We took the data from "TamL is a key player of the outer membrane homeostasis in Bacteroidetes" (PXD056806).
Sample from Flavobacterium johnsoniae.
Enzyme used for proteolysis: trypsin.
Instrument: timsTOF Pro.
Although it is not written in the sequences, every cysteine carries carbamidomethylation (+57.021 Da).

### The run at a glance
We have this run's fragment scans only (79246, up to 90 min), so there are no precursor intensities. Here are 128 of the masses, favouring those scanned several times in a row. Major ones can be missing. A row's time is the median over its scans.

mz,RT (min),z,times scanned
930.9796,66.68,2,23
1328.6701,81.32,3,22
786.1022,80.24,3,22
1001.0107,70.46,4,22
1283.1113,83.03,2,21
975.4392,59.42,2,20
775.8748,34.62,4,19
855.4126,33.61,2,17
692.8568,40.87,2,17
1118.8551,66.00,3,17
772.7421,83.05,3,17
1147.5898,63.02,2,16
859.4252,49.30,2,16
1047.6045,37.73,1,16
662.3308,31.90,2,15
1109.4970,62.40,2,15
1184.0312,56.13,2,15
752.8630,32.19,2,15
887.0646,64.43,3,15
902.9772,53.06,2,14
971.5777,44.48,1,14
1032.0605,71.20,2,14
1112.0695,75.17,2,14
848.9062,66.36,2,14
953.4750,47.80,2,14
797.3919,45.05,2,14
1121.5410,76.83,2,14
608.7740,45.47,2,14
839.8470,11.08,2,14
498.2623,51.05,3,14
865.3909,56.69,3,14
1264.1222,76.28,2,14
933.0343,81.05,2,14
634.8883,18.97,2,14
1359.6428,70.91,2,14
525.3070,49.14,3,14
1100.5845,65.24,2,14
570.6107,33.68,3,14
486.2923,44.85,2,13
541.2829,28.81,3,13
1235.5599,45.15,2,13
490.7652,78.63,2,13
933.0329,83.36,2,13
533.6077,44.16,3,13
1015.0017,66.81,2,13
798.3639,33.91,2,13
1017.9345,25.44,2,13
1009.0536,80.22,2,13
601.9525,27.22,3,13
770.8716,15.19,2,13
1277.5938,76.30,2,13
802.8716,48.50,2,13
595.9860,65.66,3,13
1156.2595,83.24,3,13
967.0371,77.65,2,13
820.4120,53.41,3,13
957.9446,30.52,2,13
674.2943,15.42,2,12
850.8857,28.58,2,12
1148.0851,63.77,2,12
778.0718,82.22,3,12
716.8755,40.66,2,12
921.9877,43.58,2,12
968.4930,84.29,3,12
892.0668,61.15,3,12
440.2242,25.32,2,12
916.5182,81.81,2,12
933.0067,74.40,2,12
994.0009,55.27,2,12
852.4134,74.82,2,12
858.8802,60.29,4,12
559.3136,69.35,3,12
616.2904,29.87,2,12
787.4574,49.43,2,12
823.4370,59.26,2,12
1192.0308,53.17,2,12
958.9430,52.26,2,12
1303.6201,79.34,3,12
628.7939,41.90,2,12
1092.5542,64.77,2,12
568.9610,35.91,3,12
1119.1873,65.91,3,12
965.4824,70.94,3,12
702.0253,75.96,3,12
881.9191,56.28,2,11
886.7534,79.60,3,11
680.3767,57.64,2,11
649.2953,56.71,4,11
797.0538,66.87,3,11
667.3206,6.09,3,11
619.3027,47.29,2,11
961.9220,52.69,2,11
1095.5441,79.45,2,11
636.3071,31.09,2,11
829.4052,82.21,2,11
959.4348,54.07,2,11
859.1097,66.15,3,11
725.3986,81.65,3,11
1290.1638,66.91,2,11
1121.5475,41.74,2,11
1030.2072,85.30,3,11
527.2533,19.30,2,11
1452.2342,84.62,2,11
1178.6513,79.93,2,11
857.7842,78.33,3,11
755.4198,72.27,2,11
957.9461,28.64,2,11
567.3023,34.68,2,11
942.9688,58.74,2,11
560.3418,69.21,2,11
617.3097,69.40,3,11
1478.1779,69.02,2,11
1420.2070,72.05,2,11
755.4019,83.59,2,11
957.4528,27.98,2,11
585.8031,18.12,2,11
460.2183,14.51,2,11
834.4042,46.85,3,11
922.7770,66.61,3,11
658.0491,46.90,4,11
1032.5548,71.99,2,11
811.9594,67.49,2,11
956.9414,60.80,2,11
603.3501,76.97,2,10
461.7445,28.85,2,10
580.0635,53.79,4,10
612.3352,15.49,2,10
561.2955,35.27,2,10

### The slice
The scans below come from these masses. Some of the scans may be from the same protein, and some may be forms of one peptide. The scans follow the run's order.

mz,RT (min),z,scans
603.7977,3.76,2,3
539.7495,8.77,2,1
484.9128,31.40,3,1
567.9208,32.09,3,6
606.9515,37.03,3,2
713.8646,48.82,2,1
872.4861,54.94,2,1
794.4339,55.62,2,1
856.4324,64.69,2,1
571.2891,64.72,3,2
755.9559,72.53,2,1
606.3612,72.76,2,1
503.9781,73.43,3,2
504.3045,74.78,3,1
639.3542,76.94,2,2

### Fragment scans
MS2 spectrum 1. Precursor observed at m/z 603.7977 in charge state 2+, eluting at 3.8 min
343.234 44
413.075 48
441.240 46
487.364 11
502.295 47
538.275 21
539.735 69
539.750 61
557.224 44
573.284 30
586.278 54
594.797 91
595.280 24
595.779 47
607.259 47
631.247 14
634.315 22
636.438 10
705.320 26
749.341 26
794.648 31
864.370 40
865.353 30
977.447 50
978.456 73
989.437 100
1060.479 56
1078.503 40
Peptide candidates:
- KTIDDETGEAK (almost certain, 99%)
What each peak is:
- b3, 343.234
- b4-NH3, 441.240
- y10^2+, 539.750
- b5, 573.284
- precursor-H2O^2+, 594.797
- precursor-NH3^2+, 595.280
- y6, 634.315
- y7, 749.341
- y8, 864.370
- y9, 977.447
- b9, 989.437
- b10, 1060.479
- y10, 1078.503

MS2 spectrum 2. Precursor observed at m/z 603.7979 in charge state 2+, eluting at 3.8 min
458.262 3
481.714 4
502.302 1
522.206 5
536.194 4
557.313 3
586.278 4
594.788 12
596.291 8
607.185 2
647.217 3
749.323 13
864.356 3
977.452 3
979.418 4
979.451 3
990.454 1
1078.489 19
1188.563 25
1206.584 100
The same precursor as scan 1 and at about the same time. Shared peaks include scan 1's y7, y8, y9 and y10.
Peptide candidates:
- KTIDDETGEAK (highly likely, 90%)
What each peak is:
- b4, 458.262
- precursor-H2O^2+, 594.788
- y7, 749.323
- y8, 864.356
- y9, 977.452
- y10, 1078.489
- precursor, 1206.584

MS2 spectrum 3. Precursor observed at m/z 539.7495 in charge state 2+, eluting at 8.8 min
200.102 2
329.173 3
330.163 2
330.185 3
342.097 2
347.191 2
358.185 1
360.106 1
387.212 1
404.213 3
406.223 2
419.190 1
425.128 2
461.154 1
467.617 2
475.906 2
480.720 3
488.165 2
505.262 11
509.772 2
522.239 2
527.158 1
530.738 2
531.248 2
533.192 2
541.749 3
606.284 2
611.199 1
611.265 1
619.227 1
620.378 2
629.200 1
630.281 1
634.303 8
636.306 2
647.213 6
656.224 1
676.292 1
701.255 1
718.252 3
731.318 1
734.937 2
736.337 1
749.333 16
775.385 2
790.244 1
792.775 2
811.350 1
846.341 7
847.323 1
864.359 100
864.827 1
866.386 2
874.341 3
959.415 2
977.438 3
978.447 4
Relative to scan 1, this peptide measures about 128.10 Da lighter. Recurring here: that scan's y6, y7, y8 and y9.
Peptide candidates:
- TIDDETGEAK (almost certain, 99%)
What each peak is:
- b3, 330.163
- y3, 347.191
- int DDE, 360.106
- y4, 404.213
- y5, 505.262
- precursor-H2O^2+, 530.738
- y6, 634.303
- y7-H2O, 731.318
- y7, 749.333
- y8-H2O, 846.341
- y8-NH3, 847.323
- y8, 864.359
- y9, 977.438

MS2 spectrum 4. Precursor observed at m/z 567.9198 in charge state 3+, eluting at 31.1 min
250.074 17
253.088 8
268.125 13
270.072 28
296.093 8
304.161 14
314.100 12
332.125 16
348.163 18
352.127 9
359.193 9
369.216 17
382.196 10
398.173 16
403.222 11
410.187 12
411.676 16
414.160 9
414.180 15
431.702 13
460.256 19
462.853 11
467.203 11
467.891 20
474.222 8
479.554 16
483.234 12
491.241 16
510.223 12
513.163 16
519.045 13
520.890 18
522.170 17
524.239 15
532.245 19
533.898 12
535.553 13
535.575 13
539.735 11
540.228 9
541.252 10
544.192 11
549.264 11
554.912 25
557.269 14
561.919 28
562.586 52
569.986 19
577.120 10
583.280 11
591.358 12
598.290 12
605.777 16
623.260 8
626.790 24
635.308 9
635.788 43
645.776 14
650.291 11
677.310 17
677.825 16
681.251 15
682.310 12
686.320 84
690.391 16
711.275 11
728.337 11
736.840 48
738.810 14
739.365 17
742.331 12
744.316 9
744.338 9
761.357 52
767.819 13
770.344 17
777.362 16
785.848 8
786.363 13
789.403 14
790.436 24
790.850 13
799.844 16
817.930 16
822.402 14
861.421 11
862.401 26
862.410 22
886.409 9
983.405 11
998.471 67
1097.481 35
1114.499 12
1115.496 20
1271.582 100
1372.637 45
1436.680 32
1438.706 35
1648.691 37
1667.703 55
Peptide candidates: unassigned

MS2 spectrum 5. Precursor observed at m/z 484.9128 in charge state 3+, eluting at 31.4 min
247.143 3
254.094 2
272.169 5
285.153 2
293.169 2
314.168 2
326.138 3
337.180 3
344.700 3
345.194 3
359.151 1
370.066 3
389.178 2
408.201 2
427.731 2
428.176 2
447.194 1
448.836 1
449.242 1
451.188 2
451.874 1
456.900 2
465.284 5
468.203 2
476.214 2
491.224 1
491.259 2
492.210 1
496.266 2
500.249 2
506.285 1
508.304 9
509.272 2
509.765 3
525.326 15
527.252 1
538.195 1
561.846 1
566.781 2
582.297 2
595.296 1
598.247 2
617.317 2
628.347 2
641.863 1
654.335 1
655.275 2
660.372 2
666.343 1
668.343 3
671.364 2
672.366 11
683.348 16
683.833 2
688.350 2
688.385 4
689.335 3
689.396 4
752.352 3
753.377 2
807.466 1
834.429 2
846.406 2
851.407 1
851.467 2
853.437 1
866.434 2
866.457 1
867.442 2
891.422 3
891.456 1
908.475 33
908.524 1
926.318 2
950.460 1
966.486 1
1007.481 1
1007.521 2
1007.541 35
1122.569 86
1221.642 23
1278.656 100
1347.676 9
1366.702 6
Peptide candidates: unassigned

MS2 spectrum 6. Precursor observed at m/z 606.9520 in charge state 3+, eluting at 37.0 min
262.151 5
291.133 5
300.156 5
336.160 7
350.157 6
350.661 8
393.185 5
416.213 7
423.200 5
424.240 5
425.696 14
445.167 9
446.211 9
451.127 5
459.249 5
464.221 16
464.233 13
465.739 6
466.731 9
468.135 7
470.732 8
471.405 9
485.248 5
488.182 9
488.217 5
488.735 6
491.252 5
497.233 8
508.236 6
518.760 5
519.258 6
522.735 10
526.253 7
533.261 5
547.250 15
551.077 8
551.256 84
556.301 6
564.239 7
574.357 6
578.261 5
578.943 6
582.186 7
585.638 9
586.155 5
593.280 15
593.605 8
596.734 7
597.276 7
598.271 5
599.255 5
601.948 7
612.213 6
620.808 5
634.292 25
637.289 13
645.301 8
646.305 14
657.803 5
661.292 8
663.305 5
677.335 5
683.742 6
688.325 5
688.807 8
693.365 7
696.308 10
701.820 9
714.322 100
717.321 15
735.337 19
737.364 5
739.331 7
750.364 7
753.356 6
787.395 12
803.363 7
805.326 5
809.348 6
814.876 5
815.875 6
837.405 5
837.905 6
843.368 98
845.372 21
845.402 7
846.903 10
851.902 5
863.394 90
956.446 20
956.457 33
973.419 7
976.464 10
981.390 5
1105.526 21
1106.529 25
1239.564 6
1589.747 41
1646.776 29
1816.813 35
Peptide candidates:
- KADMTSTQIEYSAMSR (almost certain, 99%)
What each peak is:
- y2, 262.151
- y3, 393.185
- b8-H2O^2+, 423.200
- b4, 446.211
- y4, 464.233
- b9^2+, 488.735
- a5, 519.258
- b5, 547.250
- y5, 551.256
- y10^2+, 593.280
- b6, 634.292
- y6-H2O, 696.308
- y6, 714.322
- b7-H2O, 717.321
- b7, 735.337
- y7, 843.368
- b8-H2O, 845.372
- b8, 863.394
- y8, 956.446
- b9, 976.464
- b10, 1105.526
- b10 isotope, 1106.529

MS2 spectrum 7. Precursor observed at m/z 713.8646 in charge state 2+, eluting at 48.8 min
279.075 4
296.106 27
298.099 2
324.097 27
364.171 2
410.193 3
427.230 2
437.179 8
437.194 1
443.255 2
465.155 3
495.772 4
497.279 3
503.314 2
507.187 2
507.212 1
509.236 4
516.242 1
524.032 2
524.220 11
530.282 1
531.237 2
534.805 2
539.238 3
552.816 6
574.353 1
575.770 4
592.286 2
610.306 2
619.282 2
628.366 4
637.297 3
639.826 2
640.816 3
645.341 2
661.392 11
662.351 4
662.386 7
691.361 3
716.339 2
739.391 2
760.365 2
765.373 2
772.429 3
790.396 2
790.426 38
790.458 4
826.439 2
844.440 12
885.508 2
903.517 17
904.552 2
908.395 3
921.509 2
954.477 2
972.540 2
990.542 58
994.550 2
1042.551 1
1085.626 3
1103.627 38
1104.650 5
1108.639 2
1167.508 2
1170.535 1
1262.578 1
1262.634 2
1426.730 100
Peptide candidates:
- CYISLESADKLK (almost certain, 99%)
What each peak is:
- a2, 296.106
- b2, 324.097
- b3, 437.179
- y8-H2O^2+, 443.255
- y9^2+, 495.772
- y4, 503.314
- b4, 524.220
- y5, 574.353
- b5-H2O, 619.282
- b5, 637.297
- b11^2+, 640.816
- y6, 661.392
- y7-H2O, 772.429
- y7, 790.426
- y8-H2O, 885.508
- y8, 903.517
- y9-H2O, 972.540
- y9, 990.542
- y10-H2O, 1085.626
- y10, 1103.627
- b10, 1167.508
- b11-H2O, 1262.634

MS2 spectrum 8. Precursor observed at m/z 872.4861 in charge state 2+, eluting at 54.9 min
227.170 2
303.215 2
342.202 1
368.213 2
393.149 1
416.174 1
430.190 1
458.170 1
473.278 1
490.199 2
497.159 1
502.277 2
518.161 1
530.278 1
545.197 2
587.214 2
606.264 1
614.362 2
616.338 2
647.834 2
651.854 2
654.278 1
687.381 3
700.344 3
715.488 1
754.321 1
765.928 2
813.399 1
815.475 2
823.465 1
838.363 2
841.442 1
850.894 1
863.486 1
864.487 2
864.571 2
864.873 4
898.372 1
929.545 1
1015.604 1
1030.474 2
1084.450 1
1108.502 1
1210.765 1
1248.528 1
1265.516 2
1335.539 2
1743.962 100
Peptide candidates:
- VNLDSLSSLKAPTDKR (highly likely, 90%)
What each peak is:
- y2, 303.215
- y5, 616.338
- y6, 687.381
- y14^2+, 765.928
- y7, 815.475
- precursor-H2O^2+, 863.486
- precursor, 1743.962

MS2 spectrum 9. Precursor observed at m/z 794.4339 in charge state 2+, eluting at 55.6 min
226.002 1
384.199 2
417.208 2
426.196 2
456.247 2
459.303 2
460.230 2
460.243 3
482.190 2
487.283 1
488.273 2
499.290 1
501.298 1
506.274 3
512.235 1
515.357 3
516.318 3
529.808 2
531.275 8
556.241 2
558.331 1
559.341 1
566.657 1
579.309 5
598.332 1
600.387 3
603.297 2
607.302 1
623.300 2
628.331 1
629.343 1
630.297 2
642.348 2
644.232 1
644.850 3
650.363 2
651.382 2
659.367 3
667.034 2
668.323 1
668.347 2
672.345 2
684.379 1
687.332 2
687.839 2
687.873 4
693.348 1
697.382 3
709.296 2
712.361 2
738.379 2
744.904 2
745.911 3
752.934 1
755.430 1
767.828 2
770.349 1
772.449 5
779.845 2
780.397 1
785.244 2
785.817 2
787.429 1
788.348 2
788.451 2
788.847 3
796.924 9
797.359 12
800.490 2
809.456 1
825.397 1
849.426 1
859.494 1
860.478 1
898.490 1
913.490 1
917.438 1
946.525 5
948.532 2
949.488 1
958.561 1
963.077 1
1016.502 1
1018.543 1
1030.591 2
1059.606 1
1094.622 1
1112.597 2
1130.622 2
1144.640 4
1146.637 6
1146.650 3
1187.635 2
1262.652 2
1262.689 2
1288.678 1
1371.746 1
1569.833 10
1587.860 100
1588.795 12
Against scan 8, the neutral mass is about 156.10 Da lighter. Moved by the same mass, divided by the ion's charge: that scan's y5 to 460.243 (y4 here), y6 to 531.275 (y5 here), y7 to 659.367 (y6 here), y14^2+ to 687.873 (y13^2+ here).
Peptide candidates:
- VNLDSLSSLKAPTDK (highly likely, 90%)
What each peak is:
- y4, 460.243
- b5-NH3, 512.235
- y5, 531.275
- b6, 642.348
- y6, 659.367
- y13^2+, 687.873
- b7-NH3, 712.361
- y14^2+, 744.904
- y7-NH3, 755.430
- y7, 772.449
- y8, 859.494
- y9, 946.525
- y10, 1059.606
- y11, 1146.637
- precursor, 1587.860
Looks chimeric with: TIVENAGLEGSVVVAK, 2+, precursor 793.44. Ions: y5 515.357, b6 628.331, y8 788.451, y10 958.561, y14 1371.746

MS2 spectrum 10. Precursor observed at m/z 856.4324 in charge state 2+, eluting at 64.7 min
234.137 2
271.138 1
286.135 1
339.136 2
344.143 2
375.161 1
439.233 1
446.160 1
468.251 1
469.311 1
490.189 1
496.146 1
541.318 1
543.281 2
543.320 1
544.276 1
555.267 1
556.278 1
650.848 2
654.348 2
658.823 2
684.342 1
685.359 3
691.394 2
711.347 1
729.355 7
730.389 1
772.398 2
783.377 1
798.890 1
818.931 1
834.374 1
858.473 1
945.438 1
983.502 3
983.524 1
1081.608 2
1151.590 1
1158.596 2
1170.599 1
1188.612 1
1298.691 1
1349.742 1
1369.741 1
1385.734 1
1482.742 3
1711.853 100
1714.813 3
Peptide candidates:
- IDDAKWSEIVSAYSK (highly likely, 90%)
What each peak is:
- b3, 344.143
- y4, 468.251
- b5, 543.281
- y5, 555.267
- y6, 654.348
- b6-H2O, 711.347
- b6, 729.355
- b14^2+, 783.377
- b8, 945.438
- y9, 983.502
- y10-H2O, 1151.590
- precursor, 1711.853

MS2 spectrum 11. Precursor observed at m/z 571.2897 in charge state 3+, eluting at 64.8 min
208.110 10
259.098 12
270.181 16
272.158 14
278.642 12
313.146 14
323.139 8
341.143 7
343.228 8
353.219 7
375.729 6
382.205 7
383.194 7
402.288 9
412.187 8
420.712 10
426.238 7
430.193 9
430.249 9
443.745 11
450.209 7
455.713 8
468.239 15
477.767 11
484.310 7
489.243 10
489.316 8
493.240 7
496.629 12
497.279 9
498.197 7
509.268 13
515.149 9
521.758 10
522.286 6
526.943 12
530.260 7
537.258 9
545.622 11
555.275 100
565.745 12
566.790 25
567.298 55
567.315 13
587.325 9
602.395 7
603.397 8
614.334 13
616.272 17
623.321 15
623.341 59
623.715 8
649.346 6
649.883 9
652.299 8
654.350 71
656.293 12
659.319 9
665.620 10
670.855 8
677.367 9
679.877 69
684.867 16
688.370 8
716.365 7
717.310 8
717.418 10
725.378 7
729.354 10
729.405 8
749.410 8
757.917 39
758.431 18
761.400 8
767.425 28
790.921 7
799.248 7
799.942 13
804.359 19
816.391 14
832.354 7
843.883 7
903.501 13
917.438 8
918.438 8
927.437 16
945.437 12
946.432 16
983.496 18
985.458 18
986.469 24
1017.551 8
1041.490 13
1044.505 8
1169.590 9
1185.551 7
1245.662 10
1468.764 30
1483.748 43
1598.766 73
Same neutral mass as scan 10, at another charge and at about the same time. Shared peaks include that scan's b6, b8, y4, y5, y6 and y9.
Peptide candidates:
- IDDAKWSEIVSAYSK (almost certain, 99%)
What each peak is:
- int DDAK, 430.193
- y4, 468.239
- y5-H2O, 537.258
- y5, 555.275
- y11^2+, 649.346
- y6, 654.350
- y12^2+, 684.867
- b6, 729.354
- y7-H2O, 749.410
- y7, 767.425
- b7, 816.391
- a8, 917.438
- a8 isotope, 918.438
- b8-H2O, 927.437
- b8, 945.437
- y9, 983.496
- b9-NH3, 1041.490
- y10, 1169.590
- y13, 1483.748
- y14, 1598.766

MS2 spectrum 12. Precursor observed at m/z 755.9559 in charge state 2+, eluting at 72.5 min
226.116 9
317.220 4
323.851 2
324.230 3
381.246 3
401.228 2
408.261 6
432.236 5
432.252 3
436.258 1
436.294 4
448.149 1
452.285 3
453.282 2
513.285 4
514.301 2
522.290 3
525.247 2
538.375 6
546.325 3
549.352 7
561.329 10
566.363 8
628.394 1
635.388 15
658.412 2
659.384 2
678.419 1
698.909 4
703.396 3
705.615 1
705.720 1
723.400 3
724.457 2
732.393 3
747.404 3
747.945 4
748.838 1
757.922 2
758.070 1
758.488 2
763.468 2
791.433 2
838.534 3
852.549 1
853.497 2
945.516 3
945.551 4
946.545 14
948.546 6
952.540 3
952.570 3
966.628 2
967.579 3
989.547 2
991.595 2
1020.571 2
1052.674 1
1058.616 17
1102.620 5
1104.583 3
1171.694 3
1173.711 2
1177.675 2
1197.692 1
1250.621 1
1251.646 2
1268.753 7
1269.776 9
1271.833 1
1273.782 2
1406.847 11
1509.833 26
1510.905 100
Peptide candidates:
- NKPILGMVIIN[+0.9840]GLK (highly likely, 95%)
What each peak is:
- b2-NH3, 226.116
- y3, 317.220
- y4, 432.252
- b4-NH3, 436.258
- b4, 453.282
- b5, 566.363
- y6, 658.412
- b8, 853.497
- y9, 945.551
- y10, 1058.616
- y11, 1171.694
- b11-NH3, 1177.675
- y12, 1268.753
- precursor, 1510.905

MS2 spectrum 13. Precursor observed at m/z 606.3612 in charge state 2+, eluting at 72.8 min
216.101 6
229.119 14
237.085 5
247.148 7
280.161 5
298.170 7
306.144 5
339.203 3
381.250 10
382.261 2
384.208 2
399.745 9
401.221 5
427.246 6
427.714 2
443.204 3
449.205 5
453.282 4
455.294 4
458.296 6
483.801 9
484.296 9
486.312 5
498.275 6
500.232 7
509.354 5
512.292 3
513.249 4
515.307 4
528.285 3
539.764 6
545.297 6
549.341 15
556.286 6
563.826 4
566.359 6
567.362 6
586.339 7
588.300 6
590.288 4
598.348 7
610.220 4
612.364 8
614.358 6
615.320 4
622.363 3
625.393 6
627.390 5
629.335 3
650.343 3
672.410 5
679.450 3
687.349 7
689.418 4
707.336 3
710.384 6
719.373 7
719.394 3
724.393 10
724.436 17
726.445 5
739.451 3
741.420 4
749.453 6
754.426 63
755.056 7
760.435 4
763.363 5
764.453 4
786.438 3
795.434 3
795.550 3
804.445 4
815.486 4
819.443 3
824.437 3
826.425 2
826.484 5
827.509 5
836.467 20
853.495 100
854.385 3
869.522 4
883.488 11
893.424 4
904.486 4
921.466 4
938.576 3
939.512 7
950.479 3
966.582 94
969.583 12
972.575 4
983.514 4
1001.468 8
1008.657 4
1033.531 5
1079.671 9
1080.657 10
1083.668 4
Against scan 12, this peptide measures about 299.19 Da lighter. Recurring here: scan 12's b4, b5 and b8. Moved by the same mass: scan 12's y12 to 969.583 (y9 here).
Peptide candidates:
- NKPILGMVIIN (almost certain, 99%)
What each peak is:
- y2-NH3, 229.119
- int PILG, 381.250
- int LGMV, 401.221
- b8^2+, 427.246
- b4, 453.282
- y4, 458.296
- b9^2+, 483.801
- int PILGM, 512.292
- y10^2+, 549.341
- b5, 566.359
- y6-NH3, 629.335
- b7, 754.426
- b8-NH3, 836.467
- b8, 853.495
- b9, 966.582
- y9, 969.583
- b10, 1079.671
- y10-NH3, 1080.657

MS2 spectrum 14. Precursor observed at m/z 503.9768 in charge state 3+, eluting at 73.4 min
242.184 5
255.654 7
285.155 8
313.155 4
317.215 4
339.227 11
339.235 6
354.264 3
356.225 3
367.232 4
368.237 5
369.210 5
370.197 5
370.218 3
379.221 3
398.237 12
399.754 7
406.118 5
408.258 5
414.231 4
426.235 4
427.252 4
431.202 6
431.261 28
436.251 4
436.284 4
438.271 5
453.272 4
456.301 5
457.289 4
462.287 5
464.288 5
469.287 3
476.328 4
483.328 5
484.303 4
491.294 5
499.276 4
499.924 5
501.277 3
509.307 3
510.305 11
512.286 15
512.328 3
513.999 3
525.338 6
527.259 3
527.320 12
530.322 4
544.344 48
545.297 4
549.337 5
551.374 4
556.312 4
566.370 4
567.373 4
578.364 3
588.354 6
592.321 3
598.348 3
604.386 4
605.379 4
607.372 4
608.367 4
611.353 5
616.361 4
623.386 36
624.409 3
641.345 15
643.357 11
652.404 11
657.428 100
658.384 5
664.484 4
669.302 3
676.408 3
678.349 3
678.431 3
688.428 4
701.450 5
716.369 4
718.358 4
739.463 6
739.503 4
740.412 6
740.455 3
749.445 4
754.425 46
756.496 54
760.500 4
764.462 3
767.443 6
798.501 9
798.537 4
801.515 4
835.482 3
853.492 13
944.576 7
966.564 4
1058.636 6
Relative to scan 12, this peptide measures about 0.99 Da lighter. Recurring here: scan 12's b5, b8 and y3. Shifted by that mass: that scan's y4 to 431.261, y6 to 657.428.
Peptide candidates:
- NKPILGMVIINGLK (almost certain, 99%)
What each peak is:
- y2-H2O, 242.184
- int ING, 285.155
- y3, 317.215
- int KPI, 339.235
- int IING, 398.237
- y4-NH3, 414.231
- b8^2+, 427.252
- y4, 431.261
- b4-NH3, 436.251
- int PILGM, 512.286
- y5-NH3, 527.320
- y5, 544.344
- b5-NH3, 549.337
- b5, 566.370
- b11-H2O^2+, 588.354
- b6-H2O, 605.379
- int PILGMV, 611.353
- b6, 623.386
- y6, 657.428
- y7-NH3, 739.463
- b7, 754.425
- y7, 756.496
- b8-H2O, 835.482
- b8, 853.492
- b9, 966.564

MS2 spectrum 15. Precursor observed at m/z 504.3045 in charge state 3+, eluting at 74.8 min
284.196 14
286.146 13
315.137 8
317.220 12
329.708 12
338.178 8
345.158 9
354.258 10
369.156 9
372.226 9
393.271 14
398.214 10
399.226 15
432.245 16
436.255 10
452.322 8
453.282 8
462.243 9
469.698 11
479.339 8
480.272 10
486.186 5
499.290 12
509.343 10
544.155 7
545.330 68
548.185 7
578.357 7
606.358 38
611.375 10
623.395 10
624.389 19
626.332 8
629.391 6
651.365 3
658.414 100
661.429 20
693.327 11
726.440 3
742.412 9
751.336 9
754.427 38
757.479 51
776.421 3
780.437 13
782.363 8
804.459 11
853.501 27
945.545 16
Same neutral mass as scan 12, at another charge, but 2 min later. Shared peaks include that scan's b4, b8, y3, y4, y6 and y9.
Peptide candidates:
- NKPILGMVIIN[+0.9840]GLK (almost certain, 99%)
What each peak is:
- int ILG, 284.196
- y3, 317.220
- y6^2+, 329.708
- int IIN[+0.9840]G, 399.226
- y4, 432.245
- b4-NH3, 436.255
- int KPIL, 452.322
- b4, 453.282
- y5, 545.330
- b6-NH3, 606.358
- b6, 623.395
- y6, 658.414
- b7, 754.427
- y7, 757.479
- b8, 853.501
- y9, 945.545

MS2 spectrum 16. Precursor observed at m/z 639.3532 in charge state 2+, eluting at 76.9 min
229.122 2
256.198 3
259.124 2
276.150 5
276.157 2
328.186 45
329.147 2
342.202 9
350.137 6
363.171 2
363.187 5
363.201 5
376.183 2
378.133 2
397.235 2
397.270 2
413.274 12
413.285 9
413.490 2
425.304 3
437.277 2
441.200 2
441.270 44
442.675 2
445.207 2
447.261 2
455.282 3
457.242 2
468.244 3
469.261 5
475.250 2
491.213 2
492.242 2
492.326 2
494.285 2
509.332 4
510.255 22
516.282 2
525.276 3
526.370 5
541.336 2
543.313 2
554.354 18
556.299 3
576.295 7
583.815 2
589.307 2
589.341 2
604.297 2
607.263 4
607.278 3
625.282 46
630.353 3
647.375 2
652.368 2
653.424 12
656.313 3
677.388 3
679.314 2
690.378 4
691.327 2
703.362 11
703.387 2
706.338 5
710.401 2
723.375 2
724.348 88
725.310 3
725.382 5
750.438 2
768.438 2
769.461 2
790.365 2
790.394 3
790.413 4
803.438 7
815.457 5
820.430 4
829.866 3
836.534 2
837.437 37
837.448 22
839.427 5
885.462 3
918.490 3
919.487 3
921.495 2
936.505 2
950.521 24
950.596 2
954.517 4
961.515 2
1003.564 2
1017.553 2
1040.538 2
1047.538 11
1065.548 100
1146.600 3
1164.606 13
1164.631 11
Peptide candidates:
- LVDLLVDFSKE (almost certain, 99%)
What each peak is:
- y2, 276.157
- b3, 328.186
- int DLL, 342.202
- int DFS, 350.137
- y3, 363.187
- int FSK, 363.201
- a4, 413.274
- b4, 441.270
- y4-H2O, 492.242
- y4, 510.255
- b5, 554.354
- y5-H2O, 607.278
- y5, 625.282
- precursor-H2O^2+, 630.353
- b6, 653.424
- y6-H2O, 706.338
- y6, 724.348
- b7-H2O, 750.438
- y7, 837.437
- y8, 950.521
- y9-H2O, 1047.538
- y9, 1065.548
- y10-H2O, 1146.600
- y10, 1164.606

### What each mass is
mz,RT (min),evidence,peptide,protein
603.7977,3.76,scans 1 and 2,KTIDDETGEAK,DUF2147 domain-containing protein (A0A1J7CQ59)
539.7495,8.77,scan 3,TIDDETGEAK,DUF2147 domain-containing protein (A0A1J7CQ59)
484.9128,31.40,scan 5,unlabelled,-
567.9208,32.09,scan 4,unlabelled,-
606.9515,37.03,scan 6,KADMTSTQIEYSAMSR,Lipoprotein (A0A1M5H9Y4)
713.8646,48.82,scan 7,CYISLESADKLK,DUF2147 domain-containing protein (A0A1J7CQ59)
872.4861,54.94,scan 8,VNLDSLSSLKAPTDKR,Lipoprotein (A0A1M5H9Y4)
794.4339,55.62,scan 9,VNLDSLSSLKAPTDK,Lipoprotein (A0A1M5H9Y4)
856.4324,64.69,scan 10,IDDAKWSEIVSAYSK,Lipoprotein (A0A1M5H9Y4)
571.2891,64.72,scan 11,IDDAKWSEIVSAYSK,Lipoprotein (A0A1M5H9Y4)
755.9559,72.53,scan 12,NKPILGMVIIN[+0.9840]GLK,DUF2147 domain-containing protein (A0A1J7CQ59)
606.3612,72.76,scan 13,NKPILGMVIIN,DUF2147 domain-containing protein (A0A1J7CQ59)
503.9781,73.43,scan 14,NKPILGMVIINGLK,DUF2147 domain-containing protein (A0A1J7CQ59)
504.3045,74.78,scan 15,NKPILGMVIIN[+0.9840]GLK,DUF2147 domain-containing protein (A0A1J7CQ59)
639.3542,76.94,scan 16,LVDLLVDFSKE,Lipoprotein (A0A1M5H9Y4)

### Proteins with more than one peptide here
- Scans 1, 2, 3, 7, 12, 13, 14 and 15: 5 peptides of DUF2147 domain-containing protein (BKM63_14835, A0A1J7CQ59). These scans cover residues 27-37, 75-88 and 110-121 of its 142 residues.
- Scans 6, 8, 9, 10, 11 and 16: 5 peptides of Lipoprotein (SAMN05444388_101765, A0A1M5H9Y4). These scans cover residues 22-37, 65-95 and 131-141 of its 141 residues.